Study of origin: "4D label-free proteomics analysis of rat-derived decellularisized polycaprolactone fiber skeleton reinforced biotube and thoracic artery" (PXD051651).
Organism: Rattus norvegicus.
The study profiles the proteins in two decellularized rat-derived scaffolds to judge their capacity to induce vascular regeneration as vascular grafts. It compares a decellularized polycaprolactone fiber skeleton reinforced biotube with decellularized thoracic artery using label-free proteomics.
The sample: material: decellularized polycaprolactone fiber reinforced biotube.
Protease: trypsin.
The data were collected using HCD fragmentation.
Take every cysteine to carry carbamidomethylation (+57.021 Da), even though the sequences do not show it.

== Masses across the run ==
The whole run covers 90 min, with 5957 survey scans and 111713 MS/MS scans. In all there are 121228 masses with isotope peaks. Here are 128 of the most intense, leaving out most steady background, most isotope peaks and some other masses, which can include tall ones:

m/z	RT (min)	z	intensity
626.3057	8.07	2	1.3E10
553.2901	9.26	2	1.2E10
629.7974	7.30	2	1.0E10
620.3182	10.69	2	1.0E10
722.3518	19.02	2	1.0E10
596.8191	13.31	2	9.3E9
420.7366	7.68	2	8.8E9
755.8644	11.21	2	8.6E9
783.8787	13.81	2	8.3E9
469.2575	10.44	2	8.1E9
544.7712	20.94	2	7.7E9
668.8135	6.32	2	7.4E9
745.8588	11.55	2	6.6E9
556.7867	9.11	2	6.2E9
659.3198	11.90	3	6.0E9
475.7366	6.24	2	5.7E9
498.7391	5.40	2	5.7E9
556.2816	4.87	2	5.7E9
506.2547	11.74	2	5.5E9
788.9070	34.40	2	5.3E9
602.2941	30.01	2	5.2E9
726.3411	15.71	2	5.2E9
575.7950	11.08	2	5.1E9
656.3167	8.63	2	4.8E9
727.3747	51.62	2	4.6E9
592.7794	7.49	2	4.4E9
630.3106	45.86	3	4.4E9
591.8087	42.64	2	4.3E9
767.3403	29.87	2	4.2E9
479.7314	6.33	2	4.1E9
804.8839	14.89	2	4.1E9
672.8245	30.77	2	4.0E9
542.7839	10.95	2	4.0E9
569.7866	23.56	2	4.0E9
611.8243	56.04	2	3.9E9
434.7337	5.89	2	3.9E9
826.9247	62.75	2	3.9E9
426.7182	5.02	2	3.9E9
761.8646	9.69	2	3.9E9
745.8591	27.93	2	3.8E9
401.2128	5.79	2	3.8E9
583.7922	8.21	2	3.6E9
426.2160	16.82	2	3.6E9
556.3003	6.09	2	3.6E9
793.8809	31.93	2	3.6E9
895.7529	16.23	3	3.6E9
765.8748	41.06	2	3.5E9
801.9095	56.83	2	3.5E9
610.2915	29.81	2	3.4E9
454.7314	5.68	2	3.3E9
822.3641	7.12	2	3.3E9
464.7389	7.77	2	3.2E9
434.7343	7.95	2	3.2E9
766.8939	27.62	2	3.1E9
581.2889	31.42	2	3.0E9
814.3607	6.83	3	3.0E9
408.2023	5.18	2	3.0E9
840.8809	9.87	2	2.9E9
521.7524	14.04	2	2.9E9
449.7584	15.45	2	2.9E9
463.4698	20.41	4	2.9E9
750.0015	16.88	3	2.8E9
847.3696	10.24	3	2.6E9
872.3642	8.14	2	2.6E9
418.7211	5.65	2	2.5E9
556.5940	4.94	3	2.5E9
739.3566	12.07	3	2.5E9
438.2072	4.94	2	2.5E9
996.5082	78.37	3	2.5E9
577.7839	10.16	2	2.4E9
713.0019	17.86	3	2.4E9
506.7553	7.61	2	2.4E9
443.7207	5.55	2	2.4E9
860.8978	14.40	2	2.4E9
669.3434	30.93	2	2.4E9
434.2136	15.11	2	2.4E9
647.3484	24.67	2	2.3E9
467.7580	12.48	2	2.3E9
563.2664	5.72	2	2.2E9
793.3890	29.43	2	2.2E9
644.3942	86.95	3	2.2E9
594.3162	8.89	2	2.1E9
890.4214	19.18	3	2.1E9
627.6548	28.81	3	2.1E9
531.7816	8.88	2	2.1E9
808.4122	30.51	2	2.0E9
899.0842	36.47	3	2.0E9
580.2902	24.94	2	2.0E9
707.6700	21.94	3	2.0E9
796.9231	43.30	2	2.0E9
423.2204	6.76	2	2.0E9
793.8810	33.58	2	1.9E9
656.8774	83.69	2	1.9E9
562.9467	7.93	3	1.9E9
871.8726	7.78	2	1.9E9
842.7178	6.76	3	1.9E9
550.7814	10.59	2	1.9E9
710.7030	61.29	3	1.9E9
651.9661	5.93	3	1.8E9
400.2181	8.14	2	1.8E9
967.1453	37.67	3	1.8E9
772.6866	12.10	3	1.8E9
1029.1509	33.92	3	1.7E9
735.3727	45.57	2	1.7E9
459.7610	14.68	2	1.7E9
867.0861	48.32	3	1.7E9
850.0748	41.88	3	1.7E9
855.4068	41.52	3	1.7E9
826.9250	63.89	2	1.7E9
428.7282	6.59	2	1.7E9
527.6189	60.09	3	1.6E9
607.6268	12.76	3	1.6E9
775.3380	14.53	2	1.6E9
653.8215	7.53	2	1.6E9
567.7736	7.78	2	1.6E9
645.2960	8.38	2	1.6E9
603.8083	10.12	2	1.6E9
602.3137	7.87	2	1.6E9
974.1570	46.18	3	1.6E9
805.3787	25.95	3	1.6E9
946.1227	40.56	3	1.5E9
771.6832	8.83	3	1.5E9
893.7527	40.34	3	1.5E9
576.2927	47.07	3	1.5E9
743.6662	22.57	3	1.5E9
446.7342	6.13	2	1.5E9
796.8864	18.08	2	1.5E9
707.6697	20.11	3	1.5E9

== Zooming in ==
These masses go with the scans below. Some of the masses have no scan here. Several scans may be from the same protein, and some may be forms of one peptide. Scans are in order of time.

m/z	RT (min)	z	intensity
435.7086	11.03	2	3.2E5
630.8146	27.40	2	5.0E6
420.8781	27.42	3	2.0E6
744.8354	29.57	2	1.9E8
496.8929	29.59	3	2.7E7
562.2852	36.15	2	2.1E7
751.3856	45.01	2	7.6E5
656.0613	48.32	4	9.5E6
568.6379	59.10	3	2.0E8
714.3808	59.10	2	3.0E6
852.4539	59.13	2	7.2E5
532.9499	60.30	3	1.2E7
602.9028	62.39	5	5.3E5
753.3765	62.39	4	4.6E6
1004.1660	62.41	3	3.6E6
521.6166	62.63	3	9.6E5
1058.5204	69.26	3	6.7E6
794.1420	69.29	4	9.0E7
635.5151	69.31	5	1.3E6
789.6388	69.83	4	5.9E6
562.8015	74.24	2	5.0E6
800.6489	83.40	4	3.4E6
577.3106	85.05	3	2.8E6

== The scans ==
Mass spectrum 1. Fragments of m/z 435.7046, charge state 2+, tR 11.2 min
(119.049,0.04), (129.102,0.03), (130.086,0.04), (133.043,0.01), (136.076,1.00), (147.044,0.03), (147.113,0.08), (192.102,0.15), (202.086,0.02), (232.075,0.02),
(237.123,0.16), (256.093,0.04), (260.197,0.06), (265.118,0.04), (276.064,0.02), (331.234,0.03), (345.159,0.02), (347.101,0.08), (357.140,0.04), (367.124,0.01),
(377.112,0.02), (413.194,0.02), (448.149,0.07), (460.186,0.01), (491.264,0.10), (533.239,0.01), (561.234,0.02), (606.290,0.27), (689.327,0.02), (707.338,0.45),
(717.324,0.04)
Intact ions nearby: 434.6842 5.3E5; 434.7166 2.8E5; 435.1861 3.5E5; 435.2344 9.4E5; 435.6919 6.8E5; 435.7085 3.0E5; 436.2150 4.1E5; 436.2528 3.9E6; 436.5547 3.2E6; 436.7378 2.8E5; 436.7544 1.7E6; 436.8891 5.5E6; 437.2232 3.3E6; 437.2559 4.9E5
Peptide call: YTDCAIK, 99%
Labelled peaks: {"y1": 147.113, "y2": 260.197, "y3": 331.234, "y4": 491.264, "y5": 606.290, "y6": 707.338, "b2": 265.118, "y1-H2O": 129.102, "y1-NH3": 130.086, "y6-H2O": 689.327, "a2": 237.123, "internal-CA": 232.075, "internal-DC": 276.064, "internal-CAI": 345.159, "internal-DCA": 347.101, "internal-TDC": 377.112, "internal-TDCA": 448.149, "internal-DCAI": 460.186, "C(cam) immonium": 133.043, "Y immonium": 136.076}

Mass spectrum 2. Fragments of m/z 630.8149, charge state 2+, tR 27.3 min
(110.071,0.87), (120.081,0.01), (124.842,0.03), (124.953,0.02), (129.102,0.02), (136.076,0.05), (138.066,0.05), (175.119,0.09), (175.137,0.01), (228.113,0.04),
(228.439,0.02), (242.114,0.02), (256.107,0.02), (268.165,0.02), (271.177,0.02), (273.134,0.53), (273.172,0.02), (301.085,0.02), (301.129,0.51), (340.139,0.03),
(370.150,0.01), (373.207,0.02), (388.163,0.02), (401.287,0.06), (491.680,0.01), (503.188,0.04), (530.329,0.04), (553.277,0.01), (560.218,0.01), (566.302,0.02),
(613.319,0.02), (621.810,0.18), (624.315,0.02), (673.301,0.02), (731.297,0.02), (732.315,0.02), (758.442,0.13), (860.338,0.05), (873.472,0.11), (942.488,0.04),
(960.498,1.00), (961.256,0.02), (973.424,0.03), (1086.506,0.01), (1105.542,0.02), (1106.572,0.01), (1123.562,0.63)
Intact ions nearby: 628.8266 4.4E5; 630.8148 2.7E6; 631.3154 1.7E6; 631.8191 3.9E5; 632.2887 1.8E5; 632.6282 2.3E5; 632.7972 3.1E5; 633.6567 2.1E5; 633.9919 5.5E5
Peptide call: HYSDEVEIIR, 99%
Labelled peaks: {"y1": 175.119, "y3": 401.287, "y4": 530.329, "y6": 758.442, "y7": 873.472, "y8": 960.498, "y9": 1123.562, "b2": 301.129, "b3": 388.163, "b4": 503.188, "b6": 731.297, "b7": 860.338, "b8": 973.424, "b9": 1086.506, "y2-NH3": 271.177, "y8-H2O": 942.488, "y9-H2O": 1105.542, "y9-H2O++": 553.277, "b3-H2O": 370.150, "a2": 273.134, "precursor-H2O++": 621.810, "H immonium": 110.071, "Y immonium": 136.076}

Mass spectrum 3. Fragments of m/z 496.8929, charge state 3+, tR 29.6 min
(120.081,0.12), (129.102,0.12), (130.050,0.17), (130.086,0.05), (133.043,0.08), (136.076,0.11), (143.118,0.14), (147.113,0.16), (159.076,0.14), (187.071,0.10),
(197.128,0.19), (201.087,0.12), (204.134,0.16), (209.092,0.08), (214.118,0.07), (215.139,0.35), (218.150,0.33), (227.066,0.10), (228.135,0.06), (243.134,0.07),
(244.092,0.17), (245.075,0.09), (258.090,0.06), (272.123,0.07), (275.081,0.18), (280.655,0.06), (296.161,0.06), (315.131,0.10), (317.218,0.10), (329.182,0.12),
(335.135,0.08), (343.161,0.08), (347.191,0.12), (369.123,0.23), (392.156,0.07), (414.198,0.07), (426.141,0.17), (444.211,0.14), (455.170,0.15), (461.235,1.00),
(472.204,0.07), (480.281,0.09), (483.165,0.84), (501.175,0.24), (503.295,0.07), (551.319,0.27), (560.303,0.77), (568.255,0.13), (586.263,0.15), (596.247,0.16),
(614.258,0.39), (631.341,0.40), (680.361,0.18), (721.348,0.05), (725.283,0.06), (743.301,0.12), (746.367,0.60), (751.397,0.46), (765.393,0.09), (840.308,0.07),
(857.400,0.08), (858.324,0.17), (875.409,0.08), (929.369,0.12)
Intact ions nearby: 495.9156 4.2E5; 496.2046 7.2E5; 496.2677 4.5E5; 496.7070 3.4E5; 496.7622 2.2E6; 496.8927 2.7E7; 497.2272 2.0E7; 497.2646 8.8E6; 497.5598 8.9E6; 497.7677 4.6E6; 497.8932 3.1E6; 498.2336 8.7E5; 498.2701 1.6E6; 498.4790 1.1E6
Peptide call: EPCGGLEDAVNEAK, 99%
Labelled peaks: {"y1": 147.113, "y2": 218.150, "y3": 347.191, "y4": 461.235, "y5": 560.303, "y5++": 280.655, "y6": 631.341, "y7": 746.367, "y8": 875.409, "b5": 501.175, "b6": 614.258, "b7": 743.301, "b8": 858.324, "b9": 929.369, "y1-H2O": 129.102, "y1-NH3": 130.086, "y3-H2O": 329.182, "y4-NH3": 444.211, "y8-H2O": 857.400, "b2-H2O": 209.092, "b3-H2O": 369.123, "b4-H2O": 426.141, "b5-H2O": 483.165, "b6-H2O": 596.247, "a6": 586.263, "internal-DA-CO": 159.076, "internal-DA": 187.071, "internal-EA": 201.087, "internal-VN": 214.118, "internal-ED-H2O": 227.066, "internal-GGL": 228.135, "internal-NE": 244.092, "internal-ED": 245.075, "internal-PC": 258.090, "internal-CGG": 275.081, "internal-NEA": 315.131, "internal-VNE": 343.161, "internal-AVNE": 414.198, "C(cam) immonium": 133.043}
Another precursor seems to contribute: EIAEAYLGK, 2+, precursor 497.26. Ions: y2 204.134, b2 243.134, y3 317.218, y4 480.281, y5 551.319, y6 680.361, y7 751.397

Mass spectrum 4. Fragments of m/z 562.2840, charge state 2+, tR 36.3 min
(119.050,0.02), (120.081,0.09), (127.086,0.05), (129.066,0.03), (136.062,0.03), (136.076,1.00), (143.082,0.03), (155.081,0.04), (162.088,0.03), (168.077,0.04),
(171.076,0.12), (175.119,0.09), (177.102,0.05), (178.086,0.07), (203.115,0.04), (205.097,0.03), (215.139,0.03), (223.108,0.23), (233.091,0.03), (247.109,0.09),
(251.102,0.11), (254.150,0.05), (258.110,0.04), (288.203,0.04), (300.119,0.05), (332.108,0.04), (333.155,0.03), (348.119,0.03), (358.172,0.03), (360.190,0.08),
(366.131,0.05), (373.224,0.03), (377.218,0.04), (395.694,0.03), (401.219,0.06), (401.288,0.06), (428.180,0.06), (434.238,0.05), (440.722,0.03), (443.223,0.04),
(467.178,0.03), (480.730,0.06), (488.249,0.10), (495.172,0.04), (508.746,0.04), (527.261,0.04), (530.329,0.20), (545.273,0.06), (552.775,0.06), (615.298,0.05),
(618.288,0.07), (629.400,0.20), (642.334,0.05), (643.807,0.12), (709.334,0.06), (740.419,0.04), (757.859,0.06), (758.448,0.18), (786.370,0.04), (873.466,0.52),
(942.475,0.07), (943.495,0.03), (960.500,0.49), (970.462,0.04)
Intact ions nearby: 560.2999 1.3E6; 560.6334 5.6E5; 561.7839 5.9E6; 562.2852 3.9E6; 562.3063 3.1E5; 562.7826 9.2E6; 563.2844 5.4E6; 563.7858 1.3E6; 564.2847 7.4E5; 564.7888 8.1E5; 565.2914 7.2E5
Relative to scan 2, the neutral mass is about 137.06 Da lighter. Shared peaks include scan 2's y1, y3, y4, y6, y7 and y8. Moved by the same mass: scan 2's b3 to 251.102 (b2 here), b4 to 366.131 (b3 here).
Peptide call: YSDEVEIIR, 99%
Labelled peaks: {"y1": 175.119, "y2": 288.203, "y3": 401.288, "y4": 530.329, "y5": 629.400, "y6": 758.448, "y7": 873.466, "y8": 960.500, "b2": 251.102, "b3": 366.131, "b4": 495.172, "b2-H2O": 233.091, "b3-H2O": 348.119, "a2": 223.108, "a4": 467.178, "internal-SDE": 332.108, "Y immonium": 136.076}

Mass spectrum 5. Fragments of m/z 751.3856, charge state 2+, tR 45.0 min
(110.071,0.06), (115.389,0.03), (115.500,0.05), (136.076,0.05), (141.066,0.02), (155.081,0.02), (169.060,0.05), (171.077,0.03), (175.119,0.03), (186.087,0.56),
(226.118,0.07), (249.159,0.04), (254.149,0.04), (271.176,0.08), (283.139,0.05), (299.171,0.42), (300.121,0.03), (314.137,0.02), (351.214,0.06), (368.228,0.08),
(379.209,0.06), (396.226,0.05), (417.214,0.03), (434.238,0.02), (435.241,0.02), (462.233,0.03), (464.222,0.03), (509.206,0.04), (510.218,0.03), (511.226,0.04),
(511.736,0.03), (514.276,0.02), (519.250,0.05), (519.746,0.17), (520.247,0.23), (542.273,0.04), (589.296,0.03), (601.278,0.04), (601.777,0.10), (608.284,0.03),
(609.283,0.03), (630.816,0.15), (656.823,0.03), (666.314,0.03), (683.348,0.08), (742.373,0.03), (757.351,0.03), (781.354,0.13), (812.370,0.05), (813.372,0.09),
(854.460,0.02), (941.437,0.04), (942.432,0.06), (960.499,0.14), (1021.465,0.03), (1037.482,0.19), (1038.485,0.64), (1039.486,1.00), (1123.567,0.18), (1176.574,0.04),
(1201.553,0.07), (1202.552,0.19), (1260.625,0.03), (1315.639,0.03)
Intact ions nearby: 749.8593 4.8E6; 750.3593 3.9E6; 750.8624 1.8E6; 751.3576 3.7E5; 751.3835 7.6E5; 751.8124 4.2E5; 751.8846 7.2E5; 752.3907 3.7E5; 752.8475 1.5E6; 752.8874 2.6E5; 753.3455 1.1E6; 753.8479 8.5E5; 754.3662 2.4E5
Against scan 2, the neutral mass is about 241.14 Da heavier. Shared peaks include scan 2's y1, y8 and y9. Moved by the same mass: scan 2's b2 to 542.273 (b5 here).
Peptide call: GALHYSDEVEIIR, 60%
Labelled peaks: {"y1": 175.119, "y8": 960.499, "y9": 1123.567, "y10": 1260.625, "y10++": 630.816, "b4": 379.209, "b5": 542.273, "y2-NH3": 271.176, "a4": 351.214, "a5": 514.276, "H immonium": 110.071, "Y immonium": 136.076}

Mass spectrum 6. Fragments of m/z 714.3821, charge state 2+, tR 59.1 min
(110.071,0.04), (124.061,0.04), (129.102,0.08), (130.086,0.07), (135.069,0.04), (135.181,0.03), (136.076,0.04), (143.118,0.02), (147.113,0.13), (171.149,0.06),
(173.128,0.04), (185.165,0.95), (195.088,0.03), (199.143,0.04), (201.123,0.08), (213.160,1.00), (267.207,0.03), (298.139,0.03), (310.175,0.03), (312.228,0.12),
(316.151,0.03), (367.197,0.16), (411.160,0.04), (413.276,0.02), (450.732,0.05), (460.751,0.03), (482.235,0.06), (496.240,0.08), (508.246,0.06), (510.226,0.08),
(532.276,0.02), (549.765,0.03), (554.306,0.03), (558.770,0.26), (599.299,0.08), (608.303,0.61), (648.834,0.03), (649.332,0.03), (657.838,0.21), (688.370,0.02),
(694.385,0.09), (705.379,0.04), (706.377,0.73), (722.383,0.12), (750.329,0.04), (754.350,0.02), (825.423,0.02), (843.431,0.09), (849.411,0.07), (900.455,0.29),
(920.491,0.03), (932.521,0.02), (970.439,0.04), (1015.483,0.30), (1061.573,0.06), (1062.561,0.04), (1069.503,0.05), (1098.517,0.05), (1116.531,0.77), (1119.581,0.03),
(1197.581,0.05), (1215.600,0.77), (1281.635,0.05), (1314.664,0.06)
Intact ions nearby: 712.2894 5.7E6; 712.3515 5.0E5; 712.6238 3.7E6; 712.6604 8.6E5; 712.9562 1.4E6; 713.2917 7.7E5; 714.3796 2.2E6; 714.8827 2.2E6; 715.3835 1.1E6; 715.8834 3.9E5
Peptide call: IVVTDGHPLEGYK, 99%
Labelled peaks: {"y1": 147.113, "y2": 310.175, "y3": 367.197, "y4": 496.240, "y6": 706.377, "y7": 843.431, "y8": 900.455, "y8++": 450.732, "y9": 1015.483, "y9++": 508.246, "y10": 1116.531, "y10++": 558.770, "y11": 1215.600, "y11++": 608.303, "y12": 1314.664, "y12++": 657.838, "b2": 213.160, "b3": 312.228, "b4": 413.276, "b7": 722.383, "b9": 932.521, "b12": 1281.635, "y1-H2O": 129.102, "y1-NH3": 130.086, "y6-H2O": 688.370, "y7-H2O": 825.423, "y10-H2O": 1098.517, "y10-H2O++": 549.765, "y11-H2O": 1197.581, "y11-H2O++": 599.299, "y12-H2O++": 648.834, "a2": 185.165, "a7": 694.385, "precursor-H2O++": 705.379, "internal-VV-CO": 171.149, "internal-VT-CO": 173.128, "internal-GH": 195.088, "internal-VV": 199.143, "internal-VT": 201.123, "internal-VTD-H2O": 298.139, "internal-VTD": 316.151, "internal-TDGH": 411.160, "H immonium": 110.071, "Y immonium": 136.076, "y12-H2O++ isotope": 649.332}

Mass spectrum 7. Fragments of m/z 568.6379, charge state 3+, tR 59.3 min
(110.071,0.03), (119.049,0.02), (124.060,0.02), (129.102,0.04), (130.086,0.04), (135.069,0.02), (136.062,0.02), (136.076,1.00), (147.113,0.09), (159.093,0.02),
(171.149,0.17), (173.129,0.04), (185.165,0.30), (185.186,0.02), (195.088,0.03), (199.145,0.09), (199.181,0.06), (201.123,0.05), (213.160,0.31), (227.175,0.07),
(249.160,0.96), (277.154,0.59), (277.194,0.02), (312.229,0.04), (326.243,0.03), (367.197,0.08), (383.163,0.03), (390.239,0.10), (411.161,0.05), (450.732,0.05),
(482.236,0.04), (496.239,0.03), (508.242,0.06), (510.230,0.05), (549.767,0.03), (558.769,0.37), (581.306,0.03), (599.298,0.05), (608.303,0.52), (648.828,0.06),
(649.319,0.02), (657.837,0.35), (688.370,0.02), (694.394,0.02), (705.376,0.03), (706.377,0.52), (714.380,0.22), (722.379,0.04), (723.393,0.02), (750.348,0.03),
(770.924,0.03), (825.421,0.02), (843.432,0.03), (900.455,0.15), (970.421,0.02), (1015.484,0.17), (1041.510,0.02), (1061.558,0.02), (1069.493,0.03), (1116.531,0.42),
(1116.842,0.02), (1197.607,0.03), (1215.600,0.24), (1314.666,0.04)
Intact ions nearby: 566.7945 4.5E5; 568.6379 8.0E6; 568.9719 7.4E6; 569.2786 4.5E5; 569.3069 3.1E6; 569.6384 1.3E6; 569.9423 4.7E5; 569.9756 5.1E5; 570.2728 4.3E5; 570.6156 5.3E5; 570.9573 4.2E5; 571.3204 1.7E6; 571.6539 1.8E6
Against scan 6, this peptide measures about 276.14 Da heavier. The two peak together, so the shorter may have broken off the longer in the ion source. Recurring here: that scan's y9, y9++, y10, y10++, y11, y11++, y12 and y12++.
Peptide call: YLIVVTDGHPLEGYK, 99%
Labelled peaks: {"y1": 147.113, "y3": 367.197, "y4": 496.239, "y6": 706.377, "y7": 843.432, "y8": 900.455, "y8++": 450.732, "y9": 1015.484, "y9++": 508.242, "y10": 1116.531, "y10++": 558.769, "y11": 1215.600, "y11++": 608.303, "y12": 1314.666, "y12++": 657.837, "y13++": 714.380, "y14++": 770.924, "b2": 277.154, "b3": 390.239, "y1-H2O": 129.102, "y1-NH3": 130.086, "y6-H2O": 688.370, "y7-H2O": 825.421, "y10-H2O++": 549.767, "y11-H2O++": 599.298, "y12-H2O++": 648.828, "y12-NH3++": 649.319, "y13-H2O++": 705.376, "a2": 249.160, "internal-VV-CO": 171.149, "internal-VT-CO": 173.129, "internal-IV-CO": 185.165, "internal-GH": 195.088, "internal-VV": 199.145, "internal-LI-CO": 199.181, "internal-VT": 201.123, "internal-IV": 213.160, "internal-LI": 227.175, "internal-IVV": 312.229, "internal-LIV": 326.243, "internal-TDGH": 411.161, "H immonium": 110.071, "Y immonium": 136.076}

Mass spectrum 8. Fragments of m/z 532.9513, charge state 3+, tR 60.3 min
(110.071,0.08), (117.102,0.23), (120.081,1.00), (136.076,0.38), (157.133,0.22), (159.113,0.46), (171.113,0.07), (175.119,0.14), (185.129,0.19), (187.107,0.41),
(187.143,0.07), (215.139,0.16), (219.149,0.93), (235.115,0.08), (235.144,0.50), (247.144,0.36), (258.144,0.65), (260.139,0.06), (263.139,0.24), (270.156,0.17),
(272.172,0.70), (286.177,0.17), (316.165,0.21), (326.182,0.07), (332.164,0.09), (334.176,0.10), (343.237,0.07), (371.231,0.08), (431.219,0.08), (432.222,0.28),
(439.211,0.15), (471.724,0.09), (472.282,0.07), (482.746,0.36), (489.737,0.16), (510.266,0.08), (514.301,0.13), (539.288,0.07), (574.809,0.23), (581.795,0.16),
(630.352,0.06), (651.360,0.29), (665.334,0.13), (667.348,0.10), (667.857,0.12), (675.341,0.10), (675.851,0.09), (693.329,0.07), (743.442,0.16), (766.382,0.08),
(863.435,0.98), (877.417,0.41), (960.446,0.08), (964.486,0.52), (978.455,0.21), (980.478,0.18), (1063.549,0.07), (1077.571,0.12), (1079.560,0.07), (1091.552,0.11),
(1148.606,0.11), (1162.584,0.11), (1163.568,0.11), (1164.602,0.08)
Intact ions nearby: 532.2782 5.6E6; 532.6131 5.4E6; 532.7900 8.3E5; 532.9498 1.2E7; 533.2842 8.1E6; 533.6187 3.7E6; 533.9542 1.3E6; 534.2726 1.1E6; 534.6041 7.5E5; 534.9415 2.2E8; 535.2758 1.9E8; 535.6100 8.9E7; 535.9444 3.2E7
Peptide call: unknown

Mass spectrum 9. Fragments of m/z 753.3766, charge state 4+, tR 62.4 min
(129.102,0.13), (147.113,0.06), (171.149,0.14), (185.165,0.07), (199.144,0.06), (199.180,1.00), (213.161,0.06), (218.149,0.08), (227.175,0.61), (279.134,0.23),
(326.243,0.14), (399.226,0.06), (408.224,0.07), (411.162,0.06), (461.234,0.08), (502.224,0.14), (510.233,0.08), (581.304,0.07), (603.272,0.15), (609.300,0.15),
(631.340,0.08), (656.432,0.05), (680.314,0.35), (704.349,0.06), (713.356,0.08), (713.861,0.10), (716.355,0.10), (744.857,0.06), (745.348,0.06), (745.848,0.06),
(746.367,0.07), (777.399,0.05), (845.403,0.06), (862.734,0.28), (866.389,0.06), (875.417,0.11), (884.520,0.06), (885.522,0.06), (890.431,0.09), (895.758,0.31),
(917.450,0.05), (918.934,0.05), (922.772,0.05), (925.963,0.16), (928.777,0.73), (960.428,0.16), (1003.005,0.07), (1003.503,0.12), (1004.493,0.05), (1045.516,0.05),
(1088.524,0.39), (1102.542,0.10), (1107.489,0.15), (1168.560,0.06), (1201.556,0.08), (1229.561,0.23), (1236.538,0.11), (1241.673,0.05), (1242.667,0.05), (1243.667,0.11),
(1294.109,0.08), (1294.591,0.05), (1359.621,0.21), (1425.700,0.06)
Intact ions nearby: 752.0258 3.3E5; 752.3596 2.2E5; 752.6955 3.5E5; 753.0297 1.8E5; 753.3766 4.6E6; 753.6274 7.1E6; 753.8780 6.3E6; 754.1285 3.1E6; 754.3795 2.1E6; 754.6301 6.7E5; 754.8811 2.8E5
Against scan 3, the neutral mass is about 1521.82 Da heavier. Shared peaks include that scan's y1, y2, y4, y6, y7 and y8.
Peptide call: LIVVTDGHPLEGYKEPCGGLEDAVNEAK, 99%
Labelled peaks: {"y1": 147.113, "y2": 218.149, "y4": 461.234, "y6": 631.340, "y7": 746.367, "y8": 875.417, "y10": 1045.516, "y11": 1102.542, "y13": 1359.621, "y13++": 680.314, "y16++": 890.431, "y17++": 918.934, "y20++": 1088.524, "y24+++": 862.734, "y25+++": 895.758, "y26+++": 928.777, "b2": 227.175, "b3": 326.243, "y1-H2O": 129.102, "b19-H2O++": 1003.005, "b19-NH3++": 1003.503, "a2": 199.180, "internal-VV-CO": 171.149, "internal-IV-CO": 185.165, "internal-VV": 199.144, "internal-IV": 213.161, "internal-TDGH": 411.162}

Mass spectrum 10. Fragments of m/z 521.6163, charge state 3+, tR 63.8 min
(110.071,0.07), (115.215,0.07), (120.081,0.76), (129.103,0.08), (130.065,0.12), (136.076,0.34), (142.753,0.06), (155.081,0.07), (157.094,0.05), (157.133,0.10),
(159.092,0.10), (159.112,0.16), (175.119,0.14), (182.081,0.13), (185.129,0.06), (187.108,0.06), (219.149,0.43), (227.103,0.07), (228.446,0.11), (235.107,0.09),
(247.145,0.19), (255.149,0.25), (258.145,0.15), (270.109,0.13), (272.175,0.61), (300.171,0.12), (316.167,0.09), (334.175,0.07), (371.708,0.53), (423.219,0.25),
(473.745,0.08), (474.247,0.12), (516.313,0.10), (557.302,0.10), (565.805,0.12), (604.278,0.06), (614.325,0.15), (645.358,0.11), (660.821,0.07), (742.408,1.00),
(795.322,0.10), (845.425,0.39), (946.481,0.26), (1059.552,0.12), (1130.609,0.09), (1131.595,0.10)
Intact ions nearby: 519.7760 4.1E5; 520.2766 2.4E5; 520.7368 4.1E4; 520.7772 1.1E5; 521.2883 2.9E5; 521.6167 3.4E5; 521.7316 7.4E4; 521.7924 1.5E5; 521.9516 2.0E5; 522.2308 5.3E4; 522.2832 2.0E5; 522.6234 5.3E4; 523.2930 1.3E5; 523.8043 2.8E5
Peptide call: VFSVAITPD(-h2o)HLEPR, 50%; alternatively VFSVAITPDHLE(-h2o)PR, 40%
Labelled peaks for the first candidate: {"y1": 175.119, "y2": 272.175, "y7": 845.425, "y7++": 423.219, "y8": 946.481, "y8++": 473.745, "y9": 1059.552, "y10": 1130.609, "y10++": 565.805, "b2": 247.145, "b3": 334.175, "y2-NH3": 255.149, "b3-H2O": 316.167, "a2": 219.149, "internal-AI-CO": 157.133, "internal-SV-CO": 159.112, "internal-AI": 185.129, "internal-SV": 187.108, "internal-EP": 227.103, "internal-FS": 235.107, "internal-SVA": 258.145, "H immonium": 110.071, "F immonium": 120.081}

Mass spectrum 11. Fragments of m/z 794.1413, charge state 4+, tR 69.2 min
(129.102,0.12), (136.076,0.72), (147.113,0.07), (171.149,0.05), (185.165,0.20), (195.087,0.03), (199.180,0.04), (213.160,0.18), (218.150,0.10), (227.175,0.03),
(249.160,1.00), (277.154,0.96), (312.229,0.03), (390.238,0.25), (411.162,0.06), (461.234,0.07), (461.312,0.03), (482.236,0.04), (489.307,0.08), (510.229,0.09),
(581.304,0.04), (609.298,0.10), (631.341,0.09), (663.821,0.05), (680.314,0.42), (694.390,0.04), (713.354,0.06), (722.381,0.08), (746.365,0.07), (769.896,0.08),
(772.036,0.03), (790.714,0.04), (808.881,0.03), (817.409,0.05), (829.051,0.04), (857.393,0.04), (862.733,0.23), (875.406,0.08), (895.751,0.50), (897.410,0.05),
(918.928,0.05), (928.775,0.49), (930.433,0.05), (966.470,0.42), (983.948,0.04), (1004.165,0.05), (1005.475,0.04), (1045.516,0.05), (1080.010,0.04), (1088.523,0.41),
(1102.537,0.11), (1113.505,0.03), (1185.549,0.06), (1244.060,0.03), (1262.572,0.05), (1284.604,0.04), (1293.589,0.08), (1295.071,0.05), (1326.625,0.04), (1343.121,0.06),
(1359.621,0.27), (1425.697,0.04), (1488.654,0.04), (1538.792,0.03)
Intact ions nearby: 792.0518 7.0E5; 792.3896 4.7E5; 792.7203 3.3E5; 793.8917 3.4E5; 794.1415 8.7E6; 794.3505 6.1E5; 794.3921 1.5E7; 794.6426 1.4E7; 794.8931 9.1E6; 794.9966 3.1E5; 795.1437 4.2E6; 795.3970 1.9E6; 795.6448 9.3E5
Relative to scan 9, the neutral mass is about 163.06 Da heavier. Recurring here: scan 9's y11, y13, y13++, y17++, y20++, y24+++, y25+++ and y26+++. Moved by the same mass: that scan's b2 to 390.238 (b3 here), b3 to 489.307 (b4 here).
Peptide call: YLIVVTDGHPLEGYKEPCGGLEDAVNEAK, 99%
Labelled peaks: {"y1": 147.113, "y2": 218.150, "y4": 461.234, "y6": 631.341, "y7": 746.365, "y8": 875.406, "y10": 1045.516, "y11": 1102.537, "y12": 1262.572, "y13": 1359.621, "y13++": 680.314, "y14": 1488.654, "y15++": 808.881, "y17++": 918.928, "y20++": 1088.523, "y22++": 1185.549, "y22+++": 790.714, "y23+++": 829.051, "y24++": 1293.589, "y24+++": 862.733, "y25++": 1343.121, "y25+++": 895.751, "y26+++": 928.775, "y27+++": 966.470, "y28+++": 1004.165, "b2": 277.154, "b3": 390.238, "b4": 489.307, "y1-H2O": 129.102, "y8-H2O": 857.393, "y20-NH3++": 1080.010, "y24-H2O++": 1284.604, "a2": 249.160, "a4": 461.312, "internal-IV-CO": 185.165, "internal-GH": 195.087, "internal-LI-CO": 199.180, "internal-IV": 213.160, "internal-LI": 227.175, "internal-IVV": 312.229, "internal-TDGH": 411.162, "Y immonium": 136.076}

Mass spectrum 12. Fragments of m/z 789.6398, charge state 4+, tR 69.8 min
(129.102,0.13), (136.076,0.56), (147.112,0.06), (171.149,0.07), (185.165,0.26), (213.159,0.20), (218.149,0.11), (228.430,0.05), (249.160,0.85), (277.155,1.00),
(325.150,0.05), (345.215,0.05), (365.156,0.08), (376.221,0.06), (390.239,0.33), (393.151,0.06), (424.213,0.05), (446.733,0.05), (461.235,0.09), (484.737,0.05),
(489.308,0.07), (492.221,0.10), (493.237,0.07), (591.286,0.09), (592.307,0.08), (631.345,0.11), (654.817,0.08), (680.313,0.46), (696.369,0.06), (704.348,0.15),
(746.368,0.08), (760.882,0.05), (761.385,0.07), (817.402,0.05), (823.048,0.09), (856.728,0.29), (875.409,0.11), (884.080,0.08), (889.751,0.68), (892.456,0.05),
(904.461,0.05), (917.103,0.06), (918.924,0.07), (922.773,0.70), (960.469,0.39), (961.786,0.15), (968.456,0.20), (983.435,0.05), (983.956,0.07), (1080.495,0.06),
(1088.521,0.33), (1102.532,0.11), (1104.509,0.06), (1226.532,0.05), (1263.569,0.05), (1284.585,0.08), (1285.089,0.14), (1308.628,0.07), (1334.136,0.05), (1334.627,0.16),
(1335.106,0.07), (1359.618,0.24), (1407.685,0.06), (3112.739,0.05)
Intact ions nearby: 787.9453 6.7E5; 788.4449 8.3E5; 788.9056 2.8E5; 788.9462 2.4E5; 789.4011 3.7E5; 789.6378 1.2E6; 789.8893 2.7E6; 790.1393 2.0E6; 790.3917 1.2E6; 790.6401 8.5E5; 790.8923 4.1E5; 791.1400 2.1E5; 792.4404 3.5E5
Peptide call: YLIVVT(-h2o)DGHPLEGYKEPCGGLEDAVNEAK, 45%; alternatively YLIVVTD(-h2o)GHPLEGYKEPCGGLEDAVNEAK, 40%
Labelled peaks for the first candidate: {"y1": 147.112, "y2": 218.149, "y4": 461.235, "y6": 631.345, "y7": 746.368, "y8": 875.409, "y11": 1102.532, "y13": 1359.618, "y13++": 680.313, "y17++": 918.924, "y20++": 1088.521, "y24++": 1284.585, "y24+++": 856.728, "y25+++": 889.751, "y26+++": 922.773, "y27+++": 960.469, "b2": 277.155, "b3": 390.239, "b4": 489.308, "b19+++": 704.348, "y1-H2O": 129.102, "b14-H2O++": 761.385, "a2": 249.160, "internal-IV-CO": 185.165, "internal-IV": 213.159, "internal-T(-h2o)DGH": 393.151, "Y immonium": 136.076, "y24++ isotope": 1285.089}

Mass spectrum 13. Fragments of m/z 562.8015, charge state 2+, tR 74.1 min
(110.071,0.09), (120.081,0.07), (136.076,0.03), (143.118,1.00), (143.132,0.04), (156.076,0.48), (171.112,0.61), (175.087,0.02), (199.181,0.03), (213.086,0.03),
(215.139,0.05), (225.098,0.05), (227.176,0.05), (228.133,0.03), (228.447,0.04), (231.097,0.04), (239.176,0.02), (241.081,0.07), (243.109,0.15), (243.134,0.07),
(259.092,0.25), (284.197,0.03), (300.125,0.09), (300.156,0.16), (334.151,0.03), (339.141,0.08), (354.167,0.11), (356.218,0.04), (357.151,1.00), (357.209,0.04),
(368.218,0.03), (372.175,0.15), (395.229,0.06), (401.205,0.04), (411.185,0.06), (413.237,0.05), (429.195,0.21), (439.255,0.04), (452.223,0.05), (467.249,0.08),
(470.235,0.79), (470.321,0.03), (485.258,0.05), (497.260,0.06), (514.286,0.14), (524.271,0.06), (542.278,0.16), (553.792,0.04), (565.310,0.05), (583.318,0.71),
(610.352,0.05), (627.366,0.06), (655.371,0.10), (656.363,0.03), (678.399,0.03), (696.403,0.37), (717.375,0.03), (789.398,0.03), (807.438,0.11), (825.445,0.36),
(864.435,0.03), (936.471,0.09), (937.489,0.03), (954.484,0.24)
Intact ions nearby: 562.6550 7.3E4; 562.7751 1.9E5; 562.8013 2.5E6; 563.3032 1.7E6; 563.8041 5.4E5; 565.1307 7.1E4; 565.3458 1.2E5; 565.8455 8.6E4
Peptide call: GLEELLIGGSH, 99%
Labelled peaks: {"y1": 156.076, "y2": 243.109, "y4": 357.151, "y5": 470.235, "y6": 583.318, "y7": 696.403, "y8": 825.445, "y9": 954.484, "b2": 171.112, "b3": 300.156, "b4": 429.195, "b5": 542.278, "b6": 655.371, "y2-H2O": 225.098, "y4-H2O": 339.141, "y5-H2O": 452.223, "y6-H2O": 565.310, "y8-H2O": 807.438, "y9-H2O": 936.471, "b4-H2O": 411.185, "b5-H2O": 524.271, "a2": 143.118, "a4": 401.205, "a5": 514.286, "a6": 627.366, "precursor-H2O++": 553.792, "internal-LL-CO": 199.181, "internal-LE-CO": 215.139, "internal-LL": 227.176, "internal-IGG": 228.133, "internal-EE-CO": 231.097, "internal-EE-H2O": 241.081, "internal-LE": 243.134, "internal-EE": 259.092, "internal-LIG": 284.197, "internal-LEE-H2O": 354.167, "internal-ELL": 356.218, "internal-LEE": 372.175, "internal-LEEL": 485.258, "H immonium": 110.071}

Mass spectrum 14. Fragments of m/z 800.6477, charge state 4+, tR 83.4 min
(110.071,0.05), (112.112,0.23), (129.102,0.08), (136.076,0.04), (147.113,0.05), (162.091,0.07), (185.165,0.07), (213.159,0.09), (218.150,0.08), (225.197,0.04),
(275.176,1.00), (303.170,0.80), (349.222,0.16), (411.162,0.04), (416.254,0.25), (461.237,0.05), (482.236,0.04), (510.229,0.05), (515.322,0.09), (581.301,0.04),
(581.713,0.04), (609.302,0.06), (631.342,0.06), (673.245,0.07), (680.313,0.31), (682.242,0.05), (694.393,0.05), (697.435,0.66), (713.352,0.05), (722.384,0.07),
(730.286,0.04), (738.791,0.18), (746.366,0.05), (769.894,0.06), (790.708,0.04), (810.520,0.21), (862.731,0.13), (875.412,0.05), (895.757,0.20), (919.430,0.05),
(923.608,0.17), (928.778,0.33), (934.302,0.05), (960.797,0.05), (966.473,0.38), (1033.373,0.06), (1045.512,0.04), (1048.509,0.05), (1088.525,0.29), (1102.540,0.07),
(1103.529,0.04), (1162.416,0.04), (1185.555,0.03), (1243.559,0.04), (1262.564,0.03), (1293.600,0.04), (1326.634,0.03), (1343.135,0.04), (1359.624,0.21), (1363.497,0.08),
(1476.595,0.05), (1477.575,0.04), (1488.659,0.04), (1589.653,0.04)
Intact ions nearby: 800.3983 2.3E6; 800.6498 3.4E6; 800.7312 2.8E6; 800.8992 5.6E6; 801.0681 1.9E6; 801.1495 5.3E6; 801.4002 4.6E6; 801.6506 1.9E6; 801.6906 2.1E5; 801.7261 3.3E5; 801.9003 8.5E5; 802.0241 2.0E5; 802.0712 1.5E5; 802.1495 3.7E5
Relative to scan 11, this peptide measures about 26.03 Da heavier. Shared peaks include that scan's y22++, y22+++, y24++, y24+++, y25++, y25+++, y26+++ and y27+++. Shifted by that mass: scan 11's b3 to 416.254, b4 to 515.322.
Peptide call: (+26)-YLIVVTDGHPLEGYKEPCGGLEDAVNEAK, 80%
Labelled peaks: {"y1": 147.113, "y2": 218.150, "y4": 461.237, "y6": 631.342, "y7": 746.366, "y8": 875.412, "y10": 1045.512, "y11": 1102.540, "y12": 1262.564, "y13": 1359.624, "y13++": 680.313, "y14": 1488.659, "y20++": 1088.525, "y22++": 1185.555, "y22+++": 790.708, "y24++": 1293.600, "y24+++": 862.731, "y25++": 1343.135, "y25+++": 895.757, "y26+++": 928.778, "y27+++": 966.473, "b2": 303.170, "b3": 416.254, "b4": 515.322, "y1-H2O": 129.102, "b6-H2O": 697.435, "a1": 162.091, "a2": 275.176, "internal-IV-CO": 185.165, "internal-IV": 213.159, "internal-TDGH": 411.162, "H immonium": 110.071, "Y immonium": 136.076}

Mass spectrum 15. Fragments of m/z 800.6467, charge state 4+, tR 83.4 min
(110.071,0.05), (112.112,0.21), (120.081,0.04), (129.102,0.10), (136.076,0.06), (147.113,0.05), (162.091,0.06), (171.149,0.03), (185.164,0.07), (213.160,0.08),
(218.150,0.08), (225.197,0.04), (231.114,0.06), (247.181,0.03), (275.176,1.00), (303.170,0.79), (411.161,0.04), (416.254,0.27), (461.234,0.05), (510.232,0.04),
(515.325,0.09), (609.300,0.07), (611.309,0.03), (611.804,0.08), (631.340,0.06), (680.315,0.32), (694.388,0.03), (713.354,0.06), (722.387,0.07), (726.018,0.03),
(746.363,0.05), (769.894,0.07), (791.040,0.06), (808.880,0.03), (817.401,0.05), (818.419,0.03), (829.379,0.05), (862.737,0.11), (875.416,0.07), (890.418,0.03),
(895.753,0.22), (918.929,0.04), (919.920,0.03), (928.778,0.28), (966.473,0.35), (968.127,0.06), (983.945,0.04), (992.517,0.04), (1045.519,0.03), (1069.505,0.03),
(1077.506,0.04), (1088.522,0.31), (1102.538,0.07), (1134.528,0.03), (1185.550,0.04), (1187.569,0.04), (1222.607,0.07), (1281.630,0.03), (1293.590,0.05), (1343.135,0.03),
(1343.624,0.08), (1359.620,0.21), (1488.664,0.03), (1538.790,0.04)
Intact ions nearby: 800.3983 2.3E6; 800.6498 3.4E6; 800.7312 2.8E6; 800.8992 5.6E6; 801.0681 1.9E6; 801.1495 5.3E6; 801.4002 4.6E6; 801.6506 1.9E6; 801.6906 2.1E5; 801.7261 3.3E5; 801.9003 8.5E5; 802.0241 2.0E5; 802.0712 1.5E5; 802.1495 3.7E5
Against scan 11, this peptide measures about 26.02 Da heavier. Shared peaks include scan 11's y20++, y22++, y24++, y24+++, y25++, y25+++, y26+++ and y27+++. Moved by the same mass: scan 11's b2 to 303.170, b3 to 416.254, b4 to 515.325.
Peptide call: (+26)-YLIVVTDGHPLEGYKEPCGGLEDAVNEAK, 85%
Labelled peaks: {"y1": 147.113, "y2": 218.150, "y4": 461.234, "y6": 631.340, "y7": 746.363, "y8": 875.416, "y10": 1045.519, "y11": 1102.538, "y13": 1359.620, "y13++": 680.315, "y14": 1488.664, "y15++": 808.880, "y16++": 890.418, "y17++": 918.929, "y20++": 1088.522, "y20+++": 726.018, "y22++": 1185.550, "y24++": 1293.590, "y24+++": 862.737, "y25++": 1343.135, "y25+++": 895.753, "y26+++": 928.778, "y27+++": 966.473, "b2": 303.170, "b3": 416.254, "b4": 515.325, "y1-H2O": 129.102, "b19-NH3++": 1069.505, "a1": 162.091, "a2": 275.176, "internal-IV-CO": 185.164, "internal-IV": 213.160, "internal-TDGH": 411.161, "H immonium": 110.071, "Y immonium": 136.076}

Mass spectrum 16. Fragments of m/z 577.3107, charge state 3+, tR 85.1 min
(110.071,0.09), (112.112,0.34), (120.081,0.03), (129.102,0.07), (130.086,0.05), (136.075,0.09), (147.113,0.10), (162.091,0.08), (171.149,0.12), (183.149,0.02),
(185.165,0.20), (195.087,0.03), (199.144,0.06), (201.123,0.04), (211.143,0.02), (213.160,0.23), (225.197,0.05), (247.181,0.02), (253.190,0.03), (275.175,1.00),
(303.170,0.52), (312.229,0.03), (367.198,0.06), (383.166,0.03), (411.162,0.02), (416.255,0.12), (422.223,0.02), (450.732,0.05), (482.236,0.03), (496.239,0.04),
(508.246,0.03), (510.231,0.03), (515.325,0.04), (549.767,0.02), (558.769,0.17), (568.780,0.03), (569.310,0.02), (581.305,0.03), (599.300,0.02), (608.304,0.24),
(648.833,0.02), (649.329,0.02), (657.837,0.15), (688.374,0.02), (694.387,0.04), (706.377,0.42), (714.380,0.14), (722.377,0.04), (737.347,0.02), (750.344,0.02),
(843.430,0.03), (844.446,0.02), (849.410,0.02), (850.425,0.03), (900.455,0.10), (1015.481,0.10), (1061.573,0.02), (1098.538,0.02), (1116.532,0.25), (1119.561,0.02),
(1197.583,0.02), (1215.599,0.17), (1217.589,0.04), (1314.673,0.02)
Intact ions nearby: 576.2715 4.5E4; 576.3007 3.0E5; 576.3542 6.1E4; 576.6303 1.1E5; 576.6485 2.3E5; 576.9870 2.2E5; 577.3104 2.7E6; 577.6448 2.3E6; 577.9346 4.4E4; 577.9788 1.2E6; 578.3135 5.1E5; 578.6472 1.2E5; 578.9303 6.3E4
Compared with scan 7, this peptide measures about 26.02 Da heavier. Shared peaks include that scan's y9++, y10, y10++, y11, y11++, y12, y12++ and y13++. Moved by the same mass: scan 7's b2 to 303.170, b3 to 416.255.
Peptide call: (+26)-YLIVVTDGHPLEGYK, 80%
Labelled peaks: {"y1": 147.113, "y3": 367.198, "y4": 496.239, "y6": 706.377, "y7": 843.430, "y7++": 422.223, "y8": 900.455, "y8++": 450.732, "y9": 1015.481, "y9++": 508.246, "y10": 1116.532, "y10++": 558.769, "y11": 1215.599, "y11++": 608.304, "y12": 1314.673, "y12++": 657.837, "y13++": 714.380, "b2": 303.170, "b3": 416.255, "b4": 515.325, "y1-H2O": 129.102, "y1-NH3": 130.086, "y10-H2O++": 549.767, "y11-H2O": 1197.583, "y11-H2O++": 599.300, "y12-H2O++": 648.833, "y12-NH3++": 649.329, "a1": 162.091, "a2": 275.175, "internal-VV-CO": 171.149, "internal-PL-CO": 183.149, "internal-IV-CO": 185.165, "internal-GH": 195.087, "internal-VV": 199.144, "internal-VT": 201.123, "internal-PL": 211.143, "internal-IV": 213.160, "internal-IVV": 312.229, "internal-TDGH": 411.162, "H immonium": 110.071, "Y immonium": 136.075}

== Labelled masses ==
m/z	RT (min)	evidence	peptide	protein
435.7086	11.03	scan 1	YTDCAIK	Col6a1
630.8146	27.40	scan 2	HYSDEVEIIR	Col6a1
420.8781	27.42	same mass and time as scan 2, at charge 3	HYSDEVEIIR	Col6a1
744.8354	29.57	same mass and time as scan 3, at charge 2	EPCGGLEDAVNEAK	Col6a1
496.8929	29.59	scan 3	EPCGGLEDAVNEAK	Col6a1
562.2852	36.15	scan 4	YSDEVEIIR	Col6a1
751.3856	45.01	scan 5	GALHYSDEVEIIR (uncertain)	Col6a1, if the peptide is right
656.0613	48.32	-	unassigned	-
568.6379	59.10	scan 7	YLIVVTDGHPLEGYK	Col6a1
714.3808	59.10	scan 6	IVVTDGHPLEGYK	Col6a1
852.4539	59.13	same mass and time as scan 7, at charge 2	YLIVVTDGHPLEGYK	Col6a1
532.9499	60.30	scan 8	unassigned	-
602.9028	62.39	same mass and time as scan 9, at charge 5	LIVVTDGHPLEGYKEPCGGLEDAVNEAK	Col6a1
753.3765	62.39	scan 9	LIVVTDGHPLEGYKEPCGGLEDAVNEAK	Col6a1
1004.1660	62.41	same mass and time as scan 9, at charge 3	LIVVTDGHPLEGYKEPCGGLEDAVNEAK	Col6a1
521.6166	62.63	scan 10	VFSVAITPD(-h2o)HLEPR (site uncertain)	Col6a1
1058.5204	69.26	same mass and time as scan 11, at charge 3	YLIVVTDGHPLEGYKEPCGGLEDAVNEAK	Col6a1
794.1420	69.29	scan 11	YLIVVTDGHPLEGYKEPCGGLEDAVNEAK	Col6a1
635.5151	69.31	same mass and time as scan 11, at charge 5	YLIVVTDGHPLEGYKEPCGGLEDAVNEAK	Col6a1
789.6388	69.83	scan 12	YLIVVT(-h2o)DGHPLEGYKEPCGGLEDAVNEAK (site uncertain)	Col6a1
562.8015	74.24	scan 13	GLEELLIGGSH	Col6a1
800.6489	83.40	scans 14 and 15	(+26)-YLIVVTDGHPLEGYKEPCGGLEDAVNEAK	Col6a1
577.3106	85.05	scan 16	(+26)-YLIVVTDGHPLEGYK (uncertain)	Col6a1, if the peptide is right

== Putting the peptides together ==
- Scans 1, 2, 3, 4, 6, 7, 9, 10, 11, 12, 13 and 15: 10 peptides of Collagen alpha-1(VI) chain (Col6a1, D3ZUL3). These scans cover residues 100-109, 136-142, 144-154, 160-188 and 194-207 of its 1034 residues. Scans 5, 14 and 16 may belong here too.